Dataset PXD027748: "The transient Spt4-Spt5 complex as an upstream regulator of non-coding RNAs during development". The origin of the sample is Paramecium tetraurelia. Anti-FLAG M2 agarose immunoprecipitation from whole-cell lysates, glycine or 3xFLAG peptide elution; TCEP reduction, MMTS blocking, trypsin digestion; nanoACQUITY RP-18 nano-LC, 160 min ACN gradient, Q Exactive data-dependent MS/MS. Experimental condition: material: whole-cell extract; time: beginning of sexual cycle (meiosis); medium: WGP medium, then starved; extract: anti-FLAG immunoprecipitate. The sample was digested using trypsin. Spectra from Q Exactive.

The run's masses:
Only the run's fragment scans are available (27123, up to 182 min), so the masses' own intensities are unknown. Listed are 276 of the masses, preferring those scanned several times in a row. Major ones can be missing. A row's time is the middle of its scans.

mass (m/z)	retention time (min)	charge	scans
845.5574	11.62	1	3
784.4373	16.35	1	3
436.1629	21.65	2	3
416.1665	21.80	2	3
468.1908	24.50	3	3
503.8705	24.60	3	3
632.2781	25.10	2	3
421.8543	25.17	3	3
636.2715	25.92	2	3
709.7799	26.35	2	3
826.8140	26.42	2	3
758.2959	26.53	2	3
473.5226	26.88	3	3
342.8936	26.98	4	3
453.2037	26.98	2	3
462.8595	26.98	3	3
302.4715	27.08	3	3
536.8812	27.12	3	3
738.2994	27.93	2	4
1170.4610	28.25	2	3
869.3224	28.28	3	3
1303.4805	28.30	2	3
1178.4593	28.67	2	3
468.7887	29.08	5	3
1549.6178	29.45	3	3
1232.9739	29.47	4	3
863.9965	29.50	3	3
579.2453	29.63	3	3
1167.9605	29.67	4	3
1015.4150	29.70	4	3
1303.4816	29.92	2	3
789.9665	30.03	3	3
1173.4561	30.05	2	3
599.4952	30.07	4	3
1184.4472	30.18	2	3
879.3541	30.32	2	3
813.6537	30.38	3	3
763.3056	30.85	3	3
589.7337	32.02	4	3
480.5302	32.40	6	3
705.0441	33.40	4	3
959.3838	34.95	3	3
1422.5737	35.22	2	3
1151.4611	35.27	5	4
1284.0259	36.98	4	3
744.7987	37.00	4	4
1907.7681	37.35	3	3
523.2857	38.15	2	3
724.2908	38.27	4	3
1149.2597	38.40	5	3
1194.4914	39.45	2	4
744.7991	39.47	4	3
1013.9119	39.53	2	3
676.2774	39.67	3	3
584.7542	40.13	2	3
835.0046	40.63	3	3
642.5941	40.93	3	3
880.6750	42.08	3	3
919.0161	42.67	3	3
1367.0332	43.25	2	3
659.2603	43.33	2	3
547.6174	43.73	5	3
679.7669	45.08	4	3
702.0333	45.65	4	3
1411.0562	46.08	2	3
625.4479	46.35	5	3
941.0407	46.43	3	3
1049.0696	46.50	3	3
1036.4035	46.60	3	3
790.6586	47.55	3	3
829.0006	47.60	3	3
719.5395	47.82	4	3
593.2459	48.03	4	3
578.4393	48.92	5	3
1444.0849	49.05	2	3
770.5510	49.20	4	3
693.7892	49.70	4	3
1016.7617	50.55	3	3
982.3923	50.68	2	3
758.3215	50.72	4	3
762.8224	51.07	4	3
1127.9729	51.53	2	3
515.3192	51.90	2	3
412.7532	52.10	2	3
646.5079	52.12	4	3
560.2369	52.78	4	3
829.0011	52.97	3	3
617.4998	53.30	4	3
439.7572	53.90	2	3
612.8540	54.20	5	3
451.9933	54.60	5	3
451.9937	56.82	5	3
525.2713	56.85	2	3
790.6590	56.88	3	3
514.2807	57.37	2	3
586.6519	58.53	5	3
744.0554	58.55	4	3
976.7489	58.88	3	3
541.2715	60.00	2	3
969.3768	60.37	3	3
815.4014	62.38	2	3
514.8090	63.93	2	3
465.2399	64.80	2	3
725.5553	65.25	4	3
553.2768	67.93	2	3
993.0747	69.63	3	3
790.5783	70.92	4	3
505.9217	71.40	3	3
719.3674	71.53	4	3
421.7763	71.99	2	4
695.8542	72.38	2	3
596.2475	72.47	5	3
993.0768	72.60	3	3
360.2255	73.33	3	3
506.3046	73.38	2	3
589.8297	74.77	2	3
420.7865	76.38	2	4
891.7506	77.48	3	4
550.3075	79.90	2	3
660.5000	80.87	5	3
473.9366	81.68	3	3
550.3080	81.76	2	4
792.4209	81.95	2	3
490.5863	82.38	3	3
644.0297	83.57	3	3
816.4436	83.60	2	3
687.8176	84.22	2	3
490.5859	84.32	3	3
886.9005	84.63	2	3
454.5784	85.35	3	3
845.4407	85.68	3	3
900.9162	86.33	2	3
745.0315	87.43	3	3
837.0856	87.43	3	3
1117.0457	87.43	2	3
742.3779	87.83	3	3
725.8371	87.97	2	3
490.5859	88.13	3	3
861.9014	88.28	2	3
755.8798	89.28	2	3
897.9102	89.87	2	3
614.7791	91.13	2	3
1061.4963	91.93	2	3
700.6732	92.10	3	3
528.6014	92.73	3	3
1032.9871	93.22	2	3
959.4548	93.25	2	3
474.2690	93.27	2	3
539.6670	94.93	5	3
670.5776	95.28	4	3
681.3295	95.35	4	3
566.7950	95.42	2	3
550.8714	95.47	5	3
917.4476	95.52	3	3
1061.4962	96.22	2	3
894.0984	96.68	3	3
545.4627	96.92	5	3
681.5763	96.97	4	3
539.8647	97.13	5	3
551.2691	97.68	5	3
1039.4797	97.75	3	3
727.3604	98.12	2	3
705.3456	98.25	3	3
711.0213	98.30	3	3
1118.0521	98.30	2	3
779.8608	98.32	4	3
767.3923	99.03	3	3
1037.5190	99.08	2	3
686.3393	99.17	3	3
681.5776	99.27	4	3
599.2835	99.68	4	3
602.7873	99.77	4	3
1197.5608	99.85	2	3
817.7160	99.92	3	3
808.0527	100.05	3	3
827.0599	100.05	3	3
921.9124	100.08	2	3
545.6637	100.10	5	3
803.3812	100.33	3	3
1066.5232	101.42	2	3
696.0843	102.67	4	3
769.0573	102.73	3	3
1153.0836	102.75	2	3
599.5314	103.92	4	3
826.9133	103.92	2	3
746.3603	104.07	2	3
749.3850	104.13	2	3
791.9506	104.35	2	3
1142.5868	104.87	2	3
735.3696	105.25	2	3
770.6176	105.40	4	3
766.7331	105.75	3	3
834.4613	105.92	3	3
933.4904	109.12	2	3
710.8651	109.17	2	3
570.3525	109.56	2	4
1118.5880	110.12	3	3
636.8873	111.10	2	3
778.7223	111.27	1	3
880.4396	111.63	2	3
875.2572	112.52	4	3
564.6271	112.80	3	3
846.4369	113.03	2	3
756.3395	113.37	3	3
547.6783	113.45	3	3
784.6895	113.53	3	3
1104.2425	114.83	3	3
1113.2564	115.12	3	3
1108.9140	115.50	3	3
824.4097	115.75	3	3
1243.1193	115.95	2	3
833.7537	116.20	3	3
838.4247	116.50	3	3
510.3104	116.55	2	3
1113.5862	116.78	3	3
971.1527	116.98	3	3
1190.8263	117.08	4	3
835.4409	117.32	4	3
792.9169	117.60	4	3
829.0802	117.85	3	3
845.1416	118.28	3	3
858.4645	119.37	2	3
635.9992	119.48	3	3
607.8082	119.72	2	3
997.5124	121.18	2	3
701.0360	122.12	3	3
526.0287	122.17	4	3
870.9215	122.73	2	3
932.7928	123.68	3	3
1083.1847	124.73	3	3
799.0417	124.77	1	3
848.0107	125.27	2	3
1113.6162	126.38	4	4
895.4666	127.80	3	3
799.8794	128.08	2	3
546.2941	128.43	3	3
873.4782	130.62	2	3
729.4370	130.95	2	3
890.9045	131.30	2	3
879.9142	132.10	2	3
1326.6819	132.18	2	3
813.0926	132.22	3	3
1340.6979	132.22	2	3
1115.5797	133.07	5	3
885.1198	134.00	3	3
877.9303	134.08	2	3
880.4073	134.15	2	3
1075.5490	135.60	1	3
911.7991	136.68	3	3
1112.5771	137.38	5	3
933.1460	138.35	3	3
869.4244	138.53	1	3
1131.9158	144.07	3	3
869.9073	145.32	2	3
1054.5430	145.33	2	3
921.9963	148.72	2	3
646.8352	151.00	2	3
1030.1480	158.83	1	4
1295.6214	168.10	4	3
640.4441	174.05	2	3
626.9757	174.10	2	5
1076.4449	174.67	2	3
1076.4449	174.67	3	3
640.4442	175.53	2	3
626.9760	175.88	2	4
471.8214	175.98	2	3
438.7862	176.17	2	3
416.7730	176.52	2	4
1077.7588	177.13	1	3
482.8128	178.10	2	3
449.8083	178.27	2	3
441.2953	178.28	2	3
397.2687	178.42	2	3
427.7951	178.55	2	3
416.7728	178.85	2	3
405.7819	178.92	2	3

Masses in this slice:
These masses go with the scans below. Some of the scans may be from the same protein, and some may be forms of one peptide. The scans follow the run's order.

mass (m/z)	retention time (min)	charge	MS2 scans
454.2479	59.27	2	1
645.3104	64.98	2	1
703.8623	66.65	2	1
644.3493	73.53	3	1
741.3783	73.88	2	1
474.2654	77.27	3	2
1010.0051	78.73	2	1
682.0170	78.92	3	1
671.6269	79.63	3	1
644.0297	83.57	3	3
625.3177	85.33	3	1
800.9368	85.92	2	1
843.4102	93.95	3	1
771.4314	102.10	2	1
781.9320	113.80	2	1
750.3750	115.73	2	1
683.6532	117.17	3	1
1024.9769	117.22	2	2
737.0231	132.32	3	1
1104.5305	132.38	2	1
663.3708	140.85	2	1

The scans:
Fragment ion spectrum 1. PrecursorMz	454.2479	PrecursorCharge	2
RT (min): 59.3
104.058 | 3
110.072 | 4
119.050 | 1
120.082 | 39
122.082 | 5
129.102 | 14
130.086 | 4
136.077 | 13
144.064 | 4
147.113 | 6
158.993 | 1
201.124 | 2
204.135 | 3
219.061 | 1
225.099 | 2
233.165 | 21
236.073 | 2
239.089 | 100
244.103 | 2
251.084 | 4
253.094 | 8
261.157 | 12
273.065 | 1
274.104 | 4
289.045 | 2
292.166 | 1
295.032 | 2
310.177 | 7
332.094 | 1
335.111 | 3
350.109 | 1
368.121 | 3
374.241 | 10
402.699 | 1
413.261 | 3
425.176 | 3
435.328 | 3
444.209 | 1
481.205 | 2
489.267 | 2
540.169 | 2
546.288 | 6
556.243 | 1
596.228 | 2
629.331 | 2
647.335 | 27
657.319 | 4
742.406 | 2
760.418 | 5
Fragment assignments:
mz,ion
147.113,y1 +K
204.135,y2 +G
374.241,y4 +LG
489.267,y5 +D
546.288,y6 +G
760.418,y8 +LT
261.157,b2 +FL
647.335,b6
129.102,y1-18
130.086,y1-17
742.406,y8-18
629.331,b6-18
233.165,a2
274.104,int. TGD
120.082,imm F
Best hit: FLTGDLGGK, probability 99%
Protein: Isopropylmalate dehydrogenase-like domain-containing protein (GSPATT00025896001, A0EE35)

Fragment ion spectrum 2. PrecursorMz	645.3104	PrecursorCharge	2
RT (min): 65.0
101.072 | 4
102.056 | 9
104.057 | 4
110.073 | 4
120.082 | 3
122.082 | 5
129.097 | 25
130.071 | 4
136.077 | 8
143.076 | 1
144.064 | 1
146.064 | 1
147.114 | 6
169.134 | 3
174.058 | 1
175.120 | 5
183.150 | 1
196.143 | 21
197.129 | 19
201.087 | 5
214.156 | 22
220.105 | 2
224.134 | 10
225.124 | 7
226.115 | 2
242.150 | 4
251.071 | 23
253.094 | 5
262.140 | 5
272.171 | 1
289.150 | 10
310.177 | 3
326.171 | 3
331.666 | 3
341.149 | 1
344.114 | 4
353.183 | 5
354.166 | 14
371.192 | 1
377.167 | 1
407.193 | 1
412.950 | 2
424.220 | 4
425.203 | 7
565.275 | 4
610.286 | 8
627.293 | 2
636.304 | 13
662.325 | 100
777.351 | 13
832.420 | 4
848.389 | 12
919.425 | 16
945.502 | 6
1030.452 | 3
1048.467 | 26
Fragment assignments:
mz,ion
175.120,y1 +R
565.275,y4 +FEN
662.325,y5 +P
331.666,y5(2+)
777.351,y6 +D
848.389,y7 +A
919.425,y8 +A
1048.467,y9 +E
242.150,b2 +QI
371.192,b3 +E
1030.452,y9-18
225.124,b2-17
353.183,b3-18
354.166,b3-17
424.220,b4-18
425.203,b4-17
610.286,b6-18
101.072,a1
214.156,a2
636.304,precursor-18(2+)
201.087,int. EA
102.056,imm E
120.082,imm F
Best hit: QIEAADPFENR, probability 99%
Protein: Radial spokehead-like protein (GSPATT00025486001, A0EBT4)

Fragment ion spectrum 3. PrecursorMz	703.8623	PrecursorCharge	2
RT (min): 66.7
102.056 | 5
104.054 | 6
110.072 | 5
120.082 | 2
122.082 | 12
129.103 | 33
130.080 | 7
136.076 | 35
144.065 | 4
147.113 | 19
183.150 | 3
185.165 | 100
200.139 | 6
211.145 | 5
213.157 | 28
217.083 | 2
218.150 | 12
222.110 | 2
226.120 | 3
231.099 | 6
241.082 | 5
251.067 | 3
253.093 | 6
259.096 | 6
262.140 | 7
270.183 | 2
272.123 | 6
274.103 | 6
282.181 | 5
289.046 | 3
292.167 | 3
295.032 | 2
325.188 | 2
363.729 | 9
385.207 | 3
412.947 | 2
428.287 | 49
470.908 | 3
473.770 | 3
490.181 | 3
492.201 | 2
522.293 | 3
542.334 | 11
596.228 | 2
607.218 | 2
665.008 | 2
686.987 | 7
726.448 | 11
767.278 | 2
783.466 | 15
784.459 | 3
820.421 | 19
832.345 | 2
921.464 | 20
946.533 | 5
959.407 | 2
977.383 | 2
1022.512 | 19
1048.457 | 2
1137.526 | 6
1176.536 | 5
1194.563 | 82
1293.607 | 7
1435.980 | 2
Fragment assignments:
mz,ion
147.113,y1 +K
218.150,y2 +A
428.287,y4 +PL
542.334,y5 +N
820.421,y7 +DY
921.464,y8 +T
1022.512,y9 +T
1137.526,y10 +D
1194.563,y11 +G
1293.607,y12 +V
213.157,b2 +IV
270.183,b3 +G
385.207,b4 +D
129.103,y1-18
200.139,y2-18
1176.536,y11-18
185.165,a2
183.150,int. PL-28
211.145,int. PL
217.083,int. DT
272.123,int. VGD
274.103,int. GDT
282.181,int. PLA
325.188,int. NPL
136.076,imm Y
Best hit: IVGDTTDYNPLAK, probability 99%
Protein: Radial spokehead-like protein (GSPATT00025486001, A0EBT4)

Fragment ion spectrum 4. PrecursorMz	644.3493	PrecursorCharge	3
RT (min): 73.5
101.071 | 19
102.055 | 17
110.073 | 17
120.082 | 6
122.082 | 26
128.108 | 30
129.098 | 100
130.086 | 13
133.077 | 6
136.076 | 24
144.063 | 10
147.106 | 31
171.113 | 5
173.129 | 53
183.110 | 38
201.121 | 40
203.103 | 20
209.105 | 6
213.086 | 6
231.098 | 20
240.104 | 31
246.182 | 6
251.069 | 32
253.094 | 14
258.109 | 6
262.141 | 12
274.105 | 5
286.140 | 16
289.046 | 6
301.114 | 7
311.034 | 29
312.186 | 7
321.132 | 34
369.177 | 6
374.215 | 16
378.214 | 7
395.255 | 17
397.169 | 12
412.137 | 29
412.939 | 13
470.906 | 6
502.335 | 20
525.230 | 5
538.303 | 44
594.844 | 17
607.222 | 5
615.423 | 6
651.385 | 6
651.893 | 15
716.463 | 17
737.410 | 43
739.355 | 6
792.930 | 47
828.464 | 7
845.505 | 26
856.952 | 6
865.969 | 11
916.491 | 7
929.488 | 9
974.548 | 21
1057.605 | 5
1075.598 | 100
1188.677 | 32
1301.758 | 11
Fragment assignments:
mz,ion
246.182,y2 +VK
502.335,y4 +KQ
615.423,y5 +L
716.463,y6 +T
845.505,y7 +E
974.548,y8 +E
1075.598,y9 +T
538.303,y9(2+)
1188.677,y10 +I
594.844,y10(2+)
1301.758,y11 +L
651.385,y11(2+)
737.410,y13(2+) +GD
865.969,y15(2+) +EQ
916.491,y16(2+) +T
201.121,b2 +VT
130.086,y1-17
792.930,y14-17(2+)
856.952,y15-18(2+)
183.110,b2-18
173.129,a2
203.103,int. TE-28
213.086,int. TE-18
231.098,int. TE
258.109,int. EQ
286.140,int. GDL
301.114,int. QGD
101.071,imm Q
102.055,imm E
Best hit: VTEQGDLITEETLKQVK, probability 99%
Protein: Isopropylmalate dehydrogenase-like domain-containing protein (GSPATT00025896001, A0EE35)

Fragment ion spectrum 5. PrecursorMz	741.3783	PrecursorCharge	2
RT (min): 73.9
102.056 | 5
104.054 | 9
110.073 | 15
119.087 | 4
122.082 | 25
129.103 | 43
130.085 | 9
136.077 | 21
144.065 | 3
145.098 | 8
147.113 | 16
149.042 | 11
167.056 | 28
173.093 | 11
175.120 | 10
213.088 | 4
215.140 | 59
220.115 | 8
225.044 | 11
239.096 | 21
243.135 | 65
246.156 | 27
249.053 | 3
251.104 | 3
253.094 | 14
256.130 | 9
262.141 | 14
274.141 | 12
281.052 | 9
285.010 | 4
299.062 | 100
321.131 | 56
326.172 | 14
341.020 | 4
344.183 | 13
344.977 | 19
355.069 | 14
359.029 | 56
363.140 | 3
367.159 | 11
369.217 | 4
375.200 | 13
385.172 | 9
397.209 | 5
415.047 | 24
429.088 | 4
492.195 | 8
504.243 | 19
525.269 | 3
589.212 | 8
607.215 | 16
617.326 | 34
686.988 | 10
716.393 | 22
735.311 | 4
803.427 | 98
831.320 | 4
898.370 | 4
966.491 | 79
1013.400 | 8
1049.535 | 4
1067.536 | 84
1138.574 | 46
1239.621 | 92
Fragment assignments:
mz,ion
175.120,y1 +R
246.156,y2 +A
375.200,y3 +E
504.243,y4 +E
617.326,y5 +L
716.393,y6 +V
803.427,y7 +S
966.491,y8 +Y
1067.536,y9 +T
1138.574,y10 +A
1239.621,y11 +T
243.135,b2 +IE
344.183,b3 +T
1049.535,y9-18
525.269,y9-18(2+)
326.172,b3-18
397.209,b4-18
215.140,a2
145.098,int. TA-28
173.093,int. TA
251.104,int. YS
256.130,int. TAT-18
274.141,int. TAT
102.056,imm E
136.077,imm Y
Best hit: IETATYSVLEEAR, probability 99%
Protein: Isopropylmalate dehydrogenase-like domain-containing protein (GSPATT00025896001, A0EE35)

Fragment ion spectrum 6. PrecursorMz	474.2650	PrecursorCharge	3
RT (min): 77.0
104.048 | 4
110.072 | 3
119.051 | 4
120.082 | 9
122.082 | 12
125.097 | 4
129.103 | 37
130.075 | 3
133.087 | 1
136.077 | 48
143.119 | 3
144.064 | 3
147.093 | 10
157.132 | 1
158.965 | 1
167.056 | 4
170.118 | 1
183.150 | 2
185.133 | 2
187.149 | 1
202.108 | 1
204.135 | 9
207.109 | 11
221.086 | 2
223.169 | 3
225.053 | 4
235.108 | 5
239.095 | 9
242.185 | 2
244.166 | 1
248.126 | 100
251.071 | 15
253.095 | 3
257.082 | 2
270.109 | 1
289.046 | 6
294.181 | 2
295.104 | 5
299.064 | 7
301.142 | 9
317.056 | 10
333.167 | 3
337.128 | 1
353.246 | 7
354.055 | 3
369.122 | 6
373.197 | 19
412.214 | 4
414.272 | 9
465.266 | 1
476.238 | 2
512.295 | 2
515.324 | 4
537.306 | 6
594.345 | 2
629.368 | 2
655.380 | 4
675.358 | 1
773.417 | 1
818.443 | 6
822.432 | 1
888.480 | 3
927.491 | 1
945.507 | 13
Fragment assignments:
mz,ion
204.135,y2 +GK
414.272,y4 +PI
515.324,y5 +T
888.480,y8 +PFE
945.507,y9 +G
537.306,y10(2+) +K
629.368,y12(2+) +AL
235.108,b2 +YA
129.103,y1-18
773.417,y7-18
927.491,y9-18
120.082,imm F
136.077,imm Y
Best hit: YALKGPFETPIGK, probability 99%
Protein: Isopropylmalate dehydrogenase-like domain-containing protein (GSPATT00025896001, A0EE35)

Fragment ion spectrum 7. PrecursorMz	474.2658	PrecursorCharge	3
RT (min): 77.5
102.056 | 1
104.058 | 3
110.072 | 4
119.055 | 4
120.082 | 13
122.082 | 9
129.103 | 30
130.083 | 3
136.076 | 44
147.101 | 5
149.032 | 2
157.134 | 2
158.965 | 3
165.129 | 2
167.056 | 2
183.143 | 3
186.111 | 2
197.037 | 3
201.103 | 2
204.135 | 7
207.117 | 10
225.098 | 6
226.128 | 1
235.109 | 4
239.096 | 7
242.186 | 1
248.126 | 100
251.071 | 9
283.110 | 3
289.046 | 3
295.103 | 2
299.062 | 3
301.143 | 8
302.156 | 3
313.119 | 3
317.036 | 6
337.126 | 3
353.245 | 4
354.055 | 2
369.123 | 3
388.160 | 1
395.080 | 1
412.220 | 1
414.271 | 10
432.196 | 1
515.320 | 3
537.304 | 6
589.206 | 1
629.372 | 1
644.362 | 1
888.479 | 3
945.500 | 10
Same precursor as scan 6. Shared peaks include that scan's b2, y2, y4, y5, y8, y9, y10(2+) and y12(2+).
Fragment assignments:
mz,ion
204.135,y2 +GK
414.271,y4 +PI
515.320,y5 +T
644.362,y6 +E
888.479,y8 +PF
945.500,y9 +G
537.304,y10(2+) +K
629.372,y12(2+) +AL
235.109,b2 +YA
129.103,y1-18
207.117,a2
102.056,imm E
120.082,imm F
136.076,imm Y
Best hit: YALKGPFETPIGK, probability 99%
Protein: Isopropylmalate dehydrogenase-like domain-containing protein (GSPATT00025896001, A0EE35)

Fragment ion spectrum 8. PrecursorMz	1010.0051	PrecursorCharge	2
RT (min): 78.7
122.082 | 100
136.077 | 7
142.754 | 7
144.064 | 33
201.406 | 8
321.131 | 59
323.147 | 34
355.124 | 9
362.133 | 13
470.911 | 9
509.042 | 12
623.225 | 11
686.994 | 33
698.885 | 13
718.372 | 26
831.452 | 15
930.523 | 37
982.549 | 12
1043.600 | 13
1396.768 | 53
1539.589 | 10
Fragment assignments:
mz,ion
718.372,y6
831.452,y7 +L
930.523,y8 +V
1043.600,y9 +I
1396.768,y12 +PQQ
698.885,y12(2+)
623.225,b5
362.133,b3-18
136.077,imm Y
Best hit: YSEQDPQQIVLNENLTK, probability 90%
Protein: Protein kinase domain-containing protein (GSPATT00036483001, A0CA86)

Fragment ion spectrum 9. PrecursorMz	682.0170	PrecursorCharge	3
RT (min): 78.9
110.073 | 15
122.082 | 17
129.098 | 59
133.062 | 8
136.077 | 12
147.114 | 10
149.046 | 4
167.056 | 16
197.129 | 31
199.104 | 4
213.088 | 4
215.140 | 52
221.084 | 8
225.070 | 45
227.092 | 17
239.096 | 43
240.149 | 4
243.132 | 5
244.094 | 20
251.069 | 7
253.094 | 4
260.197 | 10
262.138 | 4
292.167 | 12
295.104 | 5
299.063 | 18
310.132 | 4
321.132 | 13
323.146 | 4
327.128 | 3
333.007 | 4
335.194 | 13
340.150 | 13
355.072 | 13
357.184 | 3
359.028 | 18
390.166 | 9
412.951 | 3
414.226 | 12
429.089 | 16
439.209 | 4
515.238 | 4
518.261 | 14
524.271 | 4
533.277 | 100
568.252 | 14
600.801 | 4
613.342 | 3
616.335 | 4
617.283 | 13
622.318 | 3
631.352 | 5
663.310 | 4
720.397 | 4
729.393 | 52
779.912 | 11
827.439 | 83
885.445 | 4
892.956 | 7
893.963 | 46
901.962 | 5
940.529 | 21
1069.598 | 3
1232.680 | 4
Fragment assignments:
mz,ion
147.114,y1 +K
260.197,y2 +L
827.439,y7
414.226,y7(2+)
940.529,y8 +L
616.335,y10(2+) +YK
729.393,y12(2+) +PE
779.912,y13(2+) +T
243.132,b2 +EI
357.184,y6-17(2+)
720.397,y12-18(2+)
892.956,y15-17(2+)
340.150,b3-18
600.801,b10-17(2+)
215.140,a2
390.166,int. PEY
439.209,int. PGFH
518.261,int. PEYK
568.252,int. PGFHE
110.073,imm H
136.077,imm Y
Best hit: EIDQTPEYKLPGFHELK, probability 95%
Protein: Radial spokehead-like protein (GSPATT00025486001, A0EBT4)

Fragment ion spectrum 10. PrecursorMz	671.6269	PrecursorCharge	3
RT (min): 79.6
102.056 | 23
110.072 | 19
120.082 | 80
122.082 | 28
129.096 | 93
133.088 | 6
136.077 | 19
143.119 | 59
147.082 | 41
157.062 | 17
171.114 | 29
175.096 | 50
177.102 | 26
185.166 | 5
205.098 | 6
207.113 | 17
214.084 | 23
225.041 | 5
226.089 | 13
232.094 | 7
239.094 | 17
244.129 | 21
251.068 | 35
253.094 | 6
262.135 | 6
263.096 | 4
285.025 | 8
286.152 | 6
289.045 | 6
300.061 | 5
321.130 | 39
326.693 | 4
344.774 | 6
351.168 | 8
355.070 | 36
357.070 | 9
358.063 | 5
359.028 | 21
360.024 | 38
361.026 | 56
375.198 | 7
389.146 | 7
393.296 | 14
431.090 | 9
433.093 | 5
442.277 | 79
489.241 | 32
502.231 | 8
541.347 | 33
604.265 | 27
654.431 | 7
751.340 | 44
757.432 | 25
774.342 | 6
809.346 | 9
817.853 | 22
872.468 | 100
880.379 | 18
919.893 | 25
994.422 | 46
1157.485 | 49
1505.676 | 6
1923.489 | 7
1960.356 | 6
Fragment assignments:
mz,ion
375.198,y3 +AER
489.241,y4 +N
604.265,y5 +D
751.340,y6 +F
880.379,y7 +E
994.422,y8 +N
1157.485,y9 +Y
774.342,y12(2+) +FDK
817.853,y13(2+) +S
232.094,b3 +SSG
286.152,y2-18
809.346,y13-17(2+)
157.062,b2-18
214.084,b3-18
102.056,imm E
120.082,imm F
136.077,imm Y
Best hit: SSGFSFDKYNEFDNAER, probability 99%
Protein: Radial spokehead-like protein (GSPATT00025486001, A0EBT4)

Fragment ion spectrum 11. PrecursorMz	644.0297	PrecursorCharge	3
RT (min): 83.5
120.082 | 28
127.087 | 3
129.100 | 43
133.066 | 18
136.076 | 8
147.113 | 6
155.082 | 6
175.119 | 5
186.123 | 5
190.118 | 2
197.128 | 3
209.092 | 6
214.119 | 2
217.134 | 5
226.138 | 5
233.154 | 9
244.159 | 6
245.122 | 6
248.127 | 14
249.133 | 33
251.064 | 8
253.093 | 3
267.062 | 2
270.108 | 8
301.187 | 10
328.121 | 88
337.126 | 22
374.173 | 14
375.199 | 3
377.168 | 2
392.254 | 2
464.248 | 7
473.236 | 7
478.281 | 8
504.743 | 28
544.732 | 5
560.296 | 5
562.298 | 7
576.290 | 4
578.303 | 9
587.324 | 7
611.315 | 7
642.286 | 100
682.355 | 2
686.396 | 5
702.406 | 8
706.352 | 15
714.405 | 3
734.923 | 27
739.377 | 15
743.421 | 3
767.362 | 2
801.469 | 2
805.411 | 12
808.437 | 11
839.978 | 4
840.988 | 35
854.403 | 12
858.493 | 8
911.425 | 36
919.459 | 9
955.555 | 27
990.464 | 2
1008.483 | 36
Fragment assignments:
mz,ion
175.119,y1 +R
702.406,y6
801.469,y7 +V
858.493,y8 +G
955.555,y9 +P
478.281,y9(2+)
714.405,b7
186.123,y3-18(2+)
136.076,imm Y
Best hit: SIKGVQTPYPGVDVVTIR selected as M+1, probability 45%
Protein: Isopropylmalate dehydrogenase-like domain-containing protein (GSPATT00025896001, A0EE35), if the peptide is right

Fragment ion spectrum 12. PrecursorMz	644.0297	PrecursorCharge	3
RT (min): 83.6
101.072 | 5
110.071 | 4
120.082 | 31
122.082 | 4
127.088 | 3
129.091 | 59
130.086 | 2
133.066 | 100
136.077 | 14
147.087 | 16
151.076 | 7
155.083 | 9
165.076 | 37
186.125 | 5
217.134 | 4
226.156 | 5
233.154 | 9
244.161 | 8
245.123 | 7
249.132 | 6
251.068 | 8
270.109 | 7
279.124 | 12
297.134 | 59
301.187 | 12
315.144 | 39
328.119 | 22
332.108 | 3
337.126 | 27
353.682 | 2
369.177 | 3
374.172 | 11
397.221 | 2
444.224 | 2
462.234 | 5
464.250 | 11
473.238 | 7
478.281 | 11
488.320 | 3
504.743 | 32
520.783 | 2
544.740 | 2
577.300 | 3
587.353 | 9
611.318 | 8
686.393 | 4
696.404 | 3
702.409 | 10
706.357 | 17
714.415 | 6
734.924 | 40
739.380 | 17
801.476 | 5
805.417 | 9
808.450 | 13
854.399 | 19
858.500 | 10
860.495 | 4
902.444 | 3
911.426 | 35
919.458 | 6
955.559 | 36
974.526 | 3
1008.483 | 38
Fragment assignments:
mz,ion
488.320,y4
702.409,y6 +DV
801.476,y7 +V
858.500,y8 +G
955.559,y9 +P
478.281,y9(2+)
714.415,b7
974.526,b9 +PY
186.125,y3-18(2+)
696.404,b7-18
101.072,imm Q
136.077,imm Y
Best hit: SIKGVQTPYPGVDVVTIR selected as M+1, probability 60%
Protein: Isopropylmalate dehydrogenase-like domain-containing protein (GSPATT00025896001, A0EE35), if the peptide is right

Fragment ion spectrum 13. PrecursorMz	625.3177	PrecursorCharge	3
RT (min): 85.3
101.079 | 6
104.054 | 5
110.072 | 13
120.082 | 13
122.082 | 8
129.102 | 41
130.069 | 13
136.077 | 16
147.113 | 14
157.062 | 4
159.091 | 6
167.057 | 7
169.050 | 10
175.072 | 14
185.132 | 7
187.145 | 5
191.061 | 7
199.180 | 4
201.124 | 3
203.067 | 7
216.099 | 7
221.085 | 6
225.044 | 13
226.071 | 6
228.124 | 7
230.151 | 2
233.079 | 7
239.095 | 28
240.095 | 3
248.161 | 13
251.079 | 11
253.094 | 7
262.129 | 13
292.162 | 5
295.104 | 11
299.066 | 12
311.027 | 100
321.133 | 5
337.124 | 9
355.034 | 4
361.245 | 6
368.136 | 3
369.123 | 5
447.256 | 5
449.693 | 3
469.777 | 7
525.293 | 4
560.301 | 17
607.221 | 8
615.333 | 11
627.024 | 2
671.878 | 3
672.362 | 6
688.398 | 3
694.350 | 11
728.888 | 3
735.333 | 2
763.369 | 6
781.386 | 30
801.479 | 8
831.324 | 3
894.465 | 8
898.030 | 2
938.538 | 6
Fragment assignments:
mz,ion
147.113,y1 +K
248.161,y2 +T
361.245,y3 +L
688.398,y6 +NNV
801.479,y7 +L
938.538,y8 +H
469.777,y8(2+)
615.333,y10(2+) +YQ
671.878,y11(2+) +L
728.888,y12(2+) +N
203.067,b2 +DS
129.102,y1-18
230.151,y2-18
525.293,y9-17(2+)
175.072,a2
110.072,imm H
136.077,imm Y
Best hit: DSNTNLYQHLNNVLTK, probability 99%
Protein: Radial spokehead-like protein (GSPATT00025486001, A0EBT4)

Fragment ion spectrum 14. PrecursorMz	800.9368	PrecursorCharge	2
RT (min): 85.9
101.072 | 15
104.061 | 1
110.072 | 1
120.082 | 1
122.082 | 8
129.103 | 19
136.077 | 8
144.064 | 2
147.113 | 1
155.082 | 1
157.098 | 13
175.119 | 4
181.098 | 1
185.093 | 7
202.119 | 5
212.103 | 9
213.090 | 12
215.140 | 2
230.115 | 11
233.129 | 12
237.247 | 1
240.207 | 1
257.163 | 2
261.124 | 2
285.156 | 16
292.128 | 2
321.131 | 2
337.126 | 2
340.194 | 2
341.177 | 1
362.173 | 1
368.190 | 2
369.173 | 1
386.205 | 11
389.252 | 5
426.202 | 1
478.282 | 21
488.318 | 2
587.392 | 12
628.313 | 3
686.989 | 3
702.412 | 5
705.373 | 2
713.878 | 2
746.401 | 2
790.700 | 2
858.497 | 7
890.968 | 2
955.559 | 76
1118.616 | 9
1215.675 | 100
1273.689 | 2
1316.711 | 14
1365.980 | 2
Fragment assignments:
mz,ion
175.119,y1 +R
389.252,y3 +TI
488.318,y4 +V
587.392,y5 +V
702.412,y6 +D
858.497,y8 +GV
955.559,y9 +P
478.282,y9(2+)
1118.616,y10 +Y
1215.675,y11 +P
1316.711,y12 +T
157.098,b2 +GV
285.156,b3 +Q
386.205,b4 +T
713.878,y13-18(2+)
368.190,b4-18
369.173,b4-17
628.313,b6-18
129.103,a2
257.163,a3
155.082,int. PG
202.119,int. QT-28
212.103,int. QT-18
215.140,int. TI
230.115,int. QT
233.129,int. PY-28
261.124,int. PY
362.173,int. TPY
101.072,imm Q
136.077,imm Y
Best hit: GVQTPYPGVDVVTIR, probability 99%
Protein: Isopropylmalate dehydrogenase-like domain-containing protein (GSPATT00025896001, A0EE35)

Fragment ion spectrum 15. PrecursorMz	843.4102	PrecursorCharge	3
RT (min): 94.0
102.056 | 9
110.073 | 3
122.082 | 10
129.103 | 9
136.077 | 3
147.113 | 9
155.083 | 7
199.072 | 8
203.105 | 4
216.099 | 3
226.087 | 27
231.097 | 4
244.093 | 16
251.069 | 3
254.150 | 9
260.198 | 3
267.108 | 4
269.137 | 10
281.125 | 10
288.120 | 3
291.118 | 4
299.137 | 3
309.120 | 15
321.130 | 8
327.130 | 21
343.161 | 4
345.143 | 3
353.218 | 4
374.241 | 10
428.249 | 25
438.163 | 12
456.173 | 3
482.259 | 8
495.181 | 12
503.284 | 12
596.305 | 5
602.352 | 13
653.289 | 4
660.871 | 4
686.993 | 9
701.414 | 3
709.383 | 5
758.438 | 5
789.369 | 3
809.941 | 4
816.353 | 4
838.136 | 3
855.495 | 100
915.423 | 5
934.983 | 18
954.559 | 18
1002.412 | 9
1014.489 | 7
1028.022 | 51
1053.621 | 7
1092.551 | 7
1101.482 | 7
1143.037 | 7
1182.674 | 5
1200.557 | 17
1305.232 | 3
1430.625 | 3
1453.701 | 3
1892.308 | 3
Fragment assignments:
mz,ion
147.113,y1 +K
260.198,y2 +L
374.241,y3 +N
503.284,y4 +E
602.352,y5 +V
701.414,y6 +V
758.438,y7 +G
855.495,y8 +P
428.249,y8(2+)
954.559,y9 +V
1053.621,y10 +V
1182.674,y11 +E
809.941,y15(2+)
934.983,y17(2+) +YS
1028.022,y19(2+) +GE
1092.551,y20(2+) +E
244.093,b2 +EN
345.143,b3 +T
129.103,y1-18
327.130,b3-18
456.173,b4-18
102.056,a1
216.099,a2
155.083,int. PG
203.105,int. TE-28
231.097,int. TE
254.150,int. VPG
267.108,int. EH
288.120,int. TEG
343.161,int. VEN
353.218,int. VVPG
482.259,int. PGVVE
596.305,int. PGVVEN
110.073,imm H
136.077,imm Y
Best hit: ENTEGEYSGLEHEVVPGVVENLK, probability 99%
Protein: Isopropylmalate dehydrogenase-like domain-containing protein (GSPATT00025896001, A0EE35)

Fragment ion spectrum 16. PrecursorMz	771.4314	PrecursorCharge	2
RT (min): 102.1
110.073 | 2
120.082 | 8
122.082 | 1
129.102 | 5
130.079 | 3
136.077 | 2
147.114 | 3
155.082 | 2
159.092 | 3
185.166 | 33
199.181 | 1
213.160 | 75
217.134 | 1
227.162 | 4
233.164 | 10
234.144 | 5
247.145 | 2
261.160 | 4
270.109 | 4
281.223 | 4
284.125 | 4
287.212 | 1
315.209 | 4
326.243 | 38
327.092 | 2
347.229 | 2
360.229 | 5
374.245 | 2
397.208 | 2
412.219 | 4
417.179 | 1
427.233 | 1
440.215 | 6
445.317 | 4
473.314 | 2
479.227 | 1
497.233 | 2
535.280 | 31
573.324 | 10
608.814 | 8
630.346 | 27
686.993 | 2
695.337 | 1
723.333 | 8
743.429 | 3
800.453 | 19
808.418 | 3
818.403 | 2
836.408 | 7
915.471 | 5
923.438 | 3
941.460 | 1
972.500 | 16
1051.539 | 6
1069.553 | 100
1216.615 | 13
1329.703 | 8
Fragment assignments:
mz,ion
147.114,y1 +K
234.144,y2 +S
347.229,y3 +I
573.324,y5 +PE
630.346,y6 +G
743.429,y7 +I
800.453,y8 +G
915.471,y9 +D
972.500,y10 +G
1069.553,y11 +P
535.280,y11(2+)
1216.615,y12 +F
608.814,y12(2+)
1329.703,y13 +L
213.160,b2 +VI
326.243,b3 +L
473.314,b4 +F
129.102,y1-18
1051.539,y11-18
185.166,a2
445.317,a4
155.082,int. PG
233.164,int. LF-28
261.160,int. LF
270.109,int. PGD
284.125,int. GPE
374.245,int. ILF
397.208,int. IGPE
417.179,int. FPGD
440.215,int. PGDGI
497.233,int. PGDGIG
120.082,imm F
Best hit: VILFPGDGIGPEISK, probability 99%
Protein: Isopropylmalate dehydrogenase-like domain-containing protein (GSPATT00025896001, A0EE35)

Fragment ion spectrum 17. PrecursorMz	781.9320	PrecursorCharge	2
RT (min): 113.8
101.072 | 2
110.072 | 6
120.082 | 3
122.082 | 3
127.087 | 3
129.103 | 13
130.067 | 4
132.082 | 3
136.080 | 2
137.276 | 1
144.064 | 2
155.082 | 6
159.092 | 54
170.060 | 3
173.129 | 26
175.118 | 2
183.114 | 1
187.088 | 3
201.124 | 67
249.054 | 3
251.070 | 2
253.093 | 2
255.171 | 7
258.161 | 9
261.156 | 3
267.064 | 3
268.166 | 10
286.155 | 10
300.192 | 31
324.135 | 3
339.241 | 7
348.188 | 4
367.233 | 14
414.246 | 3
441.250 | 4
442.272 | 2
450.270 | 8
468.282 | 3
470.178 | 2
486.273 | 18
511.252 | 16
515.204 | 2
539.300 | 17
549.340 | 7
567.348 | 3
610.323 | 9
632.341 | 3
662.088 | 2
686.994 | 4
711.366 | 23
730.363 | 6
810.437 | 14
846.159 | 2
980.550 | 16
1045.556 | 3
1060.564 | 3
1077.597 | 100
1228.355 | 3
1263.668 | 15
Fragment assignments:
mz,ion
261.156,y2 +NK
348.188,y3 +S
511.252,y4 +Y
610.323,y5 +V
711.366,y6 +T
810.437,y7 +V
980.550,y9 +GL
1077.597,y10 +P
539.300,y10(2+)
1263.668,y11 +W
632.341,y11(2+)
201.124,b2 +SL
300.192,b3 +V
486.273,b4 +W
129.103,y1-18
1060.564,y10-17
183.114,b2-18
173.129,a2
127.087,int. PG-28
155.082,int. PG
258.161,int. VW-28
268.166,int. PGL
286.155,int. VW
367.233,int. PGLV
468.282,int. PGLVT
567.348,int. PGLVTV
159.092,imm W
Best hit: SLVWPGLVTVYSNK, probability 99%
Protein: Radial spokehead-like protein (GSPATT00025486001, A0EBT4)

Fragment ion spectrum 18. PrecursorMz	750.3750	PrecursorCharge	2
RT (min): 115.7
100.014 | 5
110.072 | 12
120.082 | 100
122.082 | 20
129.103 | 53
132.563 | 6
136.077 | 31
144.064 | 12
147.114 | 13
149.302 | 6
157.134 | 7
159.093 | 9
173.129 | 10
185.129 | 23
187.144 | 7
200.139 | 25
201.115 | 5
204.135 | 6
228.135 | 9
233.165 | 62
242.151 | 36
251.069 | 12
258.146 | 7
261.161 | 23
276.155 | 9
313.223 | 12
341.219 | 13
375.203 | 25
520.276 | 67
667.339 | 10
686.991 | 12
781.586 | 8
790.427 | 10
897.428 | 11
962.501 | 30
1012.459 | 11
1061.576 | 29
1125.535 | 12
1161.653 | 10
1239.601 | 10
Fragment assignments:
mz,ion
147.114,y1 +K
276.155,y2 +E
520.276,y4 +PF
667.339,y5 +F
897.428,y7 +TE
1012.459,y8 +D
1125.535,y9 +I
1239.601,y10 +N
261.161,b2 +FL
375.203,b3 +N
129.103,y1-18
258.146,y2-18
233.165,a2
200.139,int. LN-28
228.135,int. LN
341.219,int. LNI
120.082,imm F
Best hit: FLNIDTEFPFEK, probability 99%
Protein: Protein kinase domain-containing protein (GSPATT00036483001, A0CA86)

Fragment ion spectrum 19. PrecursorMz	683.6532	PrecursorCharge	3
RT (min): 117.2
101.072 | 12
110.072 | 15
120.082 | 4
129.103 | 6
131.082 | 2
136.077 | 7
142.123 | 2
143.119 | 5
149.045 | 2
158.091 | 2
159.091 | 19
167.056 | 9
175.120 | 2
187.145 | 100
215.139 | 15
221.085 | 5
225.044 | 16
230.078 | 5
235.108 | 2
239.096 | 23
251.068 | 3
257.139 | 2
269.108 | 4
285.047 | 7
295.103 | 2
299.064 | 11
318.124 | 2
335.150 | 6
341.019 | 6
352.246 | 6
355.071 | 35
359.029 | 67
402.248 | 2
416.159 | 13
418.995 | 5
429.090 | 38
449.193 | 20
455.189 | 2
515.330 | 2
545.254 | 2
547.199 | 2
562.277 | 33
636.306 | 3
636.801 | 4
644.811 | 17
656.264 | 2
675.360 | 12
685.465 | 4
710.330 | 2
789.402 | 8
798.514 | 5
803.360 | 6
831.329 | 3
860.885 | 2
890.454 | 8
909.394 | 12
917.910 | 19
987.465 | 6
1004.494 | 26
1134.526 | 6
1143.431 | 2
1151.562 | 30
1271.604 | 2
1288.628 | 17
Fragment assignments:
mz,ion
175.120,y1 +R
335.150,y3 +CG
449.193,y4 +N
562.277,y5 +L
675.360,y6 +I
789.402,y7 +N
890.454,y8 +T
1004.494,y9 +N
1151.562,y10 +F
1288.628,y11 +H
644.811,y11(2+)
710.330,y12(2+) +M
860.885,y14(2+) +DW
917.910,y15(2+) +N
215.139,b2 +TL
158.091,y1-17
318.124,y3-17
545.254,y5-17
987.465,y9-17
1134.526,y10-17
1271.604,y11-17
636.306,y11-17(2+)
187.145,a2
230.078,int. ND
269.108,int. MH
416.159,int. NDW
455.189,int. WMH
547.199,int. NDWM
110.072,imm H
120.082,imm F
159.091,imm W
Best hit: TLNDWMHFNTNILNCGR, probability 99%
Protein: Radial spokehead-like protein (GSPATT00025486001, A0EBT4)

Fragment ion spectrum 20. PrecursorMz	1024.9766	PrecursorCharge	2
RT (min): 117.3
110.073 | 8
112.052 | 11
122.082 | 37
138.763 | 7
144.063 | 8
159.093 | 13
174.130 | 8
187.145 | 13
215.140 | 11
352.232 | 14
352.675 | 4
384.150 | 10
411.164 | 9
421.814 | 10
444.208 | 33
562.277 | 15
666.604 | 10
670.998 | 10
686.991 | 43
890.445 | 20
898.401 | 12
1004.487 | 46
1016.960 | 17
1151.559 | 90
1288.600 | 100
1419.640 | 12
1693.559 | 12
Same neutral mass as scan 19, in a different charge state and at about the same time. Shared peaks include that scan's b2, y5, y8, y9, y10 and y11.
Fragment assignments:
mz,ion
562.277,y5
890.445,y8 +TNI
1004.487,y9 +N
1151.559,y10 +F
1288.600,y11 +H
1419.640,y12 +M
215.140,b2 +TL
444.208,b4 +ND
898.401,b7 +WMH
187.145,a2
110.073,imm H
159.093,imm W
Best hit: TLNDWMHFNTNILNCGR, probability 99%
Protein: Radial spokehead-like protein (GSPATT00025486001, A0EBT4)

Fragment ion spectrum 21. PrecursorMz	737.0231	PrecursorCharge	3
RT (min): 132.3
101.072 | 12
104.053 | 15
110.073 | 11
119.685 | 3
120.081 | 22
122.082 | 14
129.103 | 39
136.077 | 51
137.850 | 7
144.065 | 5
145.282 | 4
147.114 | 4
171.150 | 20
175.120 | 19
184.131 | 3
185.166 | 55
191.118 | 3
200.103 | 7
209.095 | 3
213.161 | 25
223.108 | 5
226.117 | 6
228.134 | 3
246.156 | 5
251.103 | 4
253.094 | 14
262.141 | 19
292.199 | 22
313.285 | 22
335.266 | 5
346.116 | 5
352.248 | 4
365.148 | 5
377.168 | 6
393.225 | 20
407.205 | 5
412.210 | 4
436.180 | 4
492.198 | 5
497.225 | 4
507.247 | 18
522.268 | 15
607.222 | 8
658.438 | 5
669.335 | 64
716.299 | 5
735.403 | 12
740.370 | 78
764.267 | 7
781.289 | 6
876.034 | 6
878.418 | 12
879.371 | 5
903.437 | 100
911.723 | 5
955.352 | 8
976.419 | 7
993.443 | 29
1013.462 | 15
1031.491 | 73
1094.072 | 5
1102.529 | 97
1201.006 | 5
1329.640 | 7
Fragment assignments:
mz,ion
175.120,y1 +R
246.156,y2 +A
393.225,y3 +F
522.268,y4 +E
669.335,y5 +F
740.370,y6 +A
903.437,y7 +Y
1031.491,y8 +Q
1102.529,y9 +A
1329.640,y11 +NI
213.161,b2 +IV
993.443,b9
507.247,y8-18(2+)
976.419,b9-17
185.166,a2
200.103,int. AQ
223.108,int. SY-28
228.134,int. NI
251.103,int. SY
346.116,int. CQN
365.148,int. SYN
436.180,int. SYNA
101.072,imm Q
120.081,imm F
136.077,imm Y
Best hit: IVSYNACQNIAQYAFEFAR selected as M+1, probability 99%
Protein: Isopropylmalate dehydrogenase-like domain-containing protein (GSPATT00025896001, A0EE35)

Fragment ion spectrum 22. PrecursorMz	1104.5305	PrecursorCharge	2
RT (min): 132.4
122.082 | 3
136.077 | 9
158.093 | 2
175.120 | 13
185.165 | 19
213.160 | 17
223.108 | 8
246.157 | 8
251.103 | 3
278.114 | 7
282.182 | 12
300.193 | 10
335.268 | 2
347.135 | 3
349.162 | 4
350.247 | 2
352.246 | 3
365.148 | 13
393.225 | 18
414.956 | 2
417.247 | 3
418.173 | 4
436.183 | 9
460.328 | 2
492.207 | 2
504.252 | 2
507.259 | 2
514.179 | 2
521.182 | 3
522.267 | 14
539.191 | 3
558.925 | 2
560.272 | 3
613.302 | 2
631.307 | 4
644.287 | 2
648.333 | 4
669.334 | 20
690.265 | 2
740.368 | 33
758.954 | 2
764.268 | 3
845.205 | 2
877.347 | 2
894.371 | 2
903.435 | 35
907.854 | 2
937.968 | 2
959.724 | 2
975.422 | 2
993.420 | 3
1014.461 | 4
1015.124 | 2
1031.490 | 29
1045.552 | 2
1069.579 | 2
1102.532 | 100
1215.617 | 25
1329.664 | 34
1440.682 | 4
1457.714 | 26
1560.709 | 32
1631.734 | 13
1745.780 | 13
Fragment assignments:
mz,ion
175.120,y1 +R
246.157,y2 +A
393.225,y3 +F
522.267,y4 +E
669.334,y5 +F
740.368,y6 +A
903.435,y7 +Y
1031.490,y8 +Q
1102.532,y9 +A
1215.617,y10 +I
1329.664,y11 +N
1457.714,y12 +Q
1560.709,y13 +C
1631.734,y14 +A
1745.780,y15 +N
213.160,b2 +IV
300.193,b3 +S
648.333,b6 +YNA
158.093,y1-17
504.252,y4-18
1014.461,y8-17
1440.682,y12-17
282.182,b3-18
560.272,b5-17
631.307,b6-17
975.422,b9-18
185.165,a2
223.108,int. SY-28
251.103,int. SY
278.114,int. YN
347.135,int. SYN-18
365.148,int. SYN
436.183,int. SYNA
136.077,imm Y
Best hit: IVSYNACQNIAQYAFEFAR, probability 99%
Protein: Isopropylmalate dehydrogenase-like domain-containing protein (GSPATT00025896001, A0EE35)

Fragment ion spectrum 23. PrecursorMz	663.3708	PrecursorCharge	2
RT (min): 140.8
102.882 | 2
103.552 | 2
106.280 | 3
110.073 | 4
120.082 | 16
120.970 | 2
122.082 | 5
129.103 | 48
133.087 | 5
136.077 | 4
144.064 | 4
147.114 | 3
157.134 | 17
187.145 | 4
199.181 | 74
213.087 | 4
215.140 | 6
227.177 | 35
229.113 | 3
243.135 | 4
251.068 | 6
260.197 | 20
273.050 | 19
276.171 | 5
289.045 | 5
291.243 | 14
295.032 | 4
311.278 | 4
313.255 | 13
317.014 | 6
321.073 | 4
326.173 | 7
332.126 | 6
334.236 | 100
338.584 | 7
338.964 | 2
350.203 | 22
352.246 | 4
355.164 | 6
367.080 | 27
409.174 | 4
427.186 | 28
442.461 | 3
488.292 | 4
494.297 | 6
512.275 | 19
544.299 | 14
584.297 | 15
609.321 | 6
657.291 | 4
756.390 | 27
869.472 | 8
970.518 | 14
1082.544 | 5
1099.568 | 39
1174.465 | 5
Fragment assignments:
mz,ion
260.197,y2 +KI
494.297,y4 +SF
609.321,y5 +D
756.390,y6 +F
869.472,y7 +I
970.518,y8 +T
1099.568,y9 +E
227.177,b2 +LL
1082.544,y9-17
199.181,a2
120.082,imm F
Best hit: LLETIFDSFKI, probability 99%
Protein: Uncharacterized protein (GSPATT00020446001, A0DUQ7)

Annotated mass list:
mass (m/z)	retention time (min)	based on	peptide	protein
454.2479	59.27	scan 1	FLTGDLGGK	Isopropylmalate dehydrogenase-like domain-containing protein (A0EE35)
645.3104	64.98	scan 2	QIEAADPFENR	Radial spokehead-like protein (A0EBT4)
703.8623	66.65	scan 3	IVGDTTDYNPLAK	Radial spokehead-like protein (A0EBT4)
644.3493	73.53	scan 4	VTEQGDLITEETLKQVK	Isopropylmalate dehydrogenase-like domain-containing protein (A0EE35)
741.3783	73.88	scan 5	IETATYSVLEEAR	Isopropylmalate dehydrogenase-like domain-containing protein (A0EE35)
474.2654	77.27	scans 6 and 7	YALKGPFETPIGK	Isopropylmalate dehydrogenase-like domain-containing protein (A0EE35)
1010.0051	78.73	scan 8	YSEQDPQQIVLNENLTK	Protein kinase domain-containing protein (A0CA86)
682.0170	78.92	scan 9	EIDQTPEYKLPGFHELK	Radial spokehead-like protein (A0EBT4)
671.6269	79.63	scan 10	SSGFSFDKYNEFDNAER	Radial spokehead-like protein (A0EBT4)
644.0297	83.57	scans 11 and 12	SIKGVQTPYPGVDVVTIR selected as M+1 (uncertain)	Isopropylmalate dehydrogenase-like domain-containing protein (A0EE35), if the peptide is right
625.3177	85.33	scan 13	DSNTNLYQHLNNVLTK	Radial spokehead-like protein (A0EBT4)
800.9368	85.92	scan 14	GVQTPYPGVDVVTIR	Isopropylmalate dehydrogenase-like domain-containing protein (A0EE35)
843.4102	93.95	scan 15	ENTEGEYSGLEHEVVPGVVENLK	Isopropylmalate dehydrogenase-like domain-containing protein (A0EE35)
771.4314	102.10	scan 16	VILFPGDGIGPEISK	Isopropylmalate dehydrogenase-like domain-containing protein (A0EE35)
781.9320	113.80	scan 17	SLVWPGLVTVYSNK	Radial spokehead-like protein (A0EBT4)
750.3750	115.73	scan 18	FLNIDTEFPFEK	Protein kinase domain-containing protein (A0CA86)
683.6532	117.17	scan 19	TLNDWMHFNTNILNCGR	Radial spokehead-like protein (A0EBT4)
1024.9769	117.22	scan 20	TLNDWMHFNTNILNCGR	Radial spokehead-like protein (A0EBT4)
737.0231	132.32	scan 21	IVSYNACQNIAQYAFEFAR selected as M+1	Isopropylmalate dehydrogenase-like domain-containing protein (A0EE35)
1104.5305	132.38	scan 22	IVSYNACQNIAQYAFEFAR	Isopropylmalate dehydrogenase-like domain-containing protein (A0EE35)
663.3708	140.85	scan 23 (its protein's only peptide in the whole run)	LLETIFDSFKI	Uncharacterized protein (A0DUQ7) (rests on one peptide)

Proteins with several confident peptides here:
- Scans 1, 4, 5, 6, 7, 14, 15, 16, 21 and 22: 8 peptides of Isopropylmalate dehydrogenase-like domain-containing protein (GSPATT00025896001, A0EE35). These scans cover residues 21-35, 60-76, 80-92, 119-175 and 313-334 of its 348 residues. Scans 11 and 12 may belong here too.
- Scans 2, 3, 9, 10, 13, 17, 19 and 20: 7 peptides of Radial spokehead-like protein (GSPATT00025486001, A0EBT4). These scans cover residues 11-26, 48-64, 268-301, 322-332, 352-364 and 379-392 of its 443 residues.
- Scans 8 and 18: 2 peptides of Protein kinase domain-containing protein (GSPATT00036483001, A0CA86). These scans cover residues 528-556 of its 569 residues.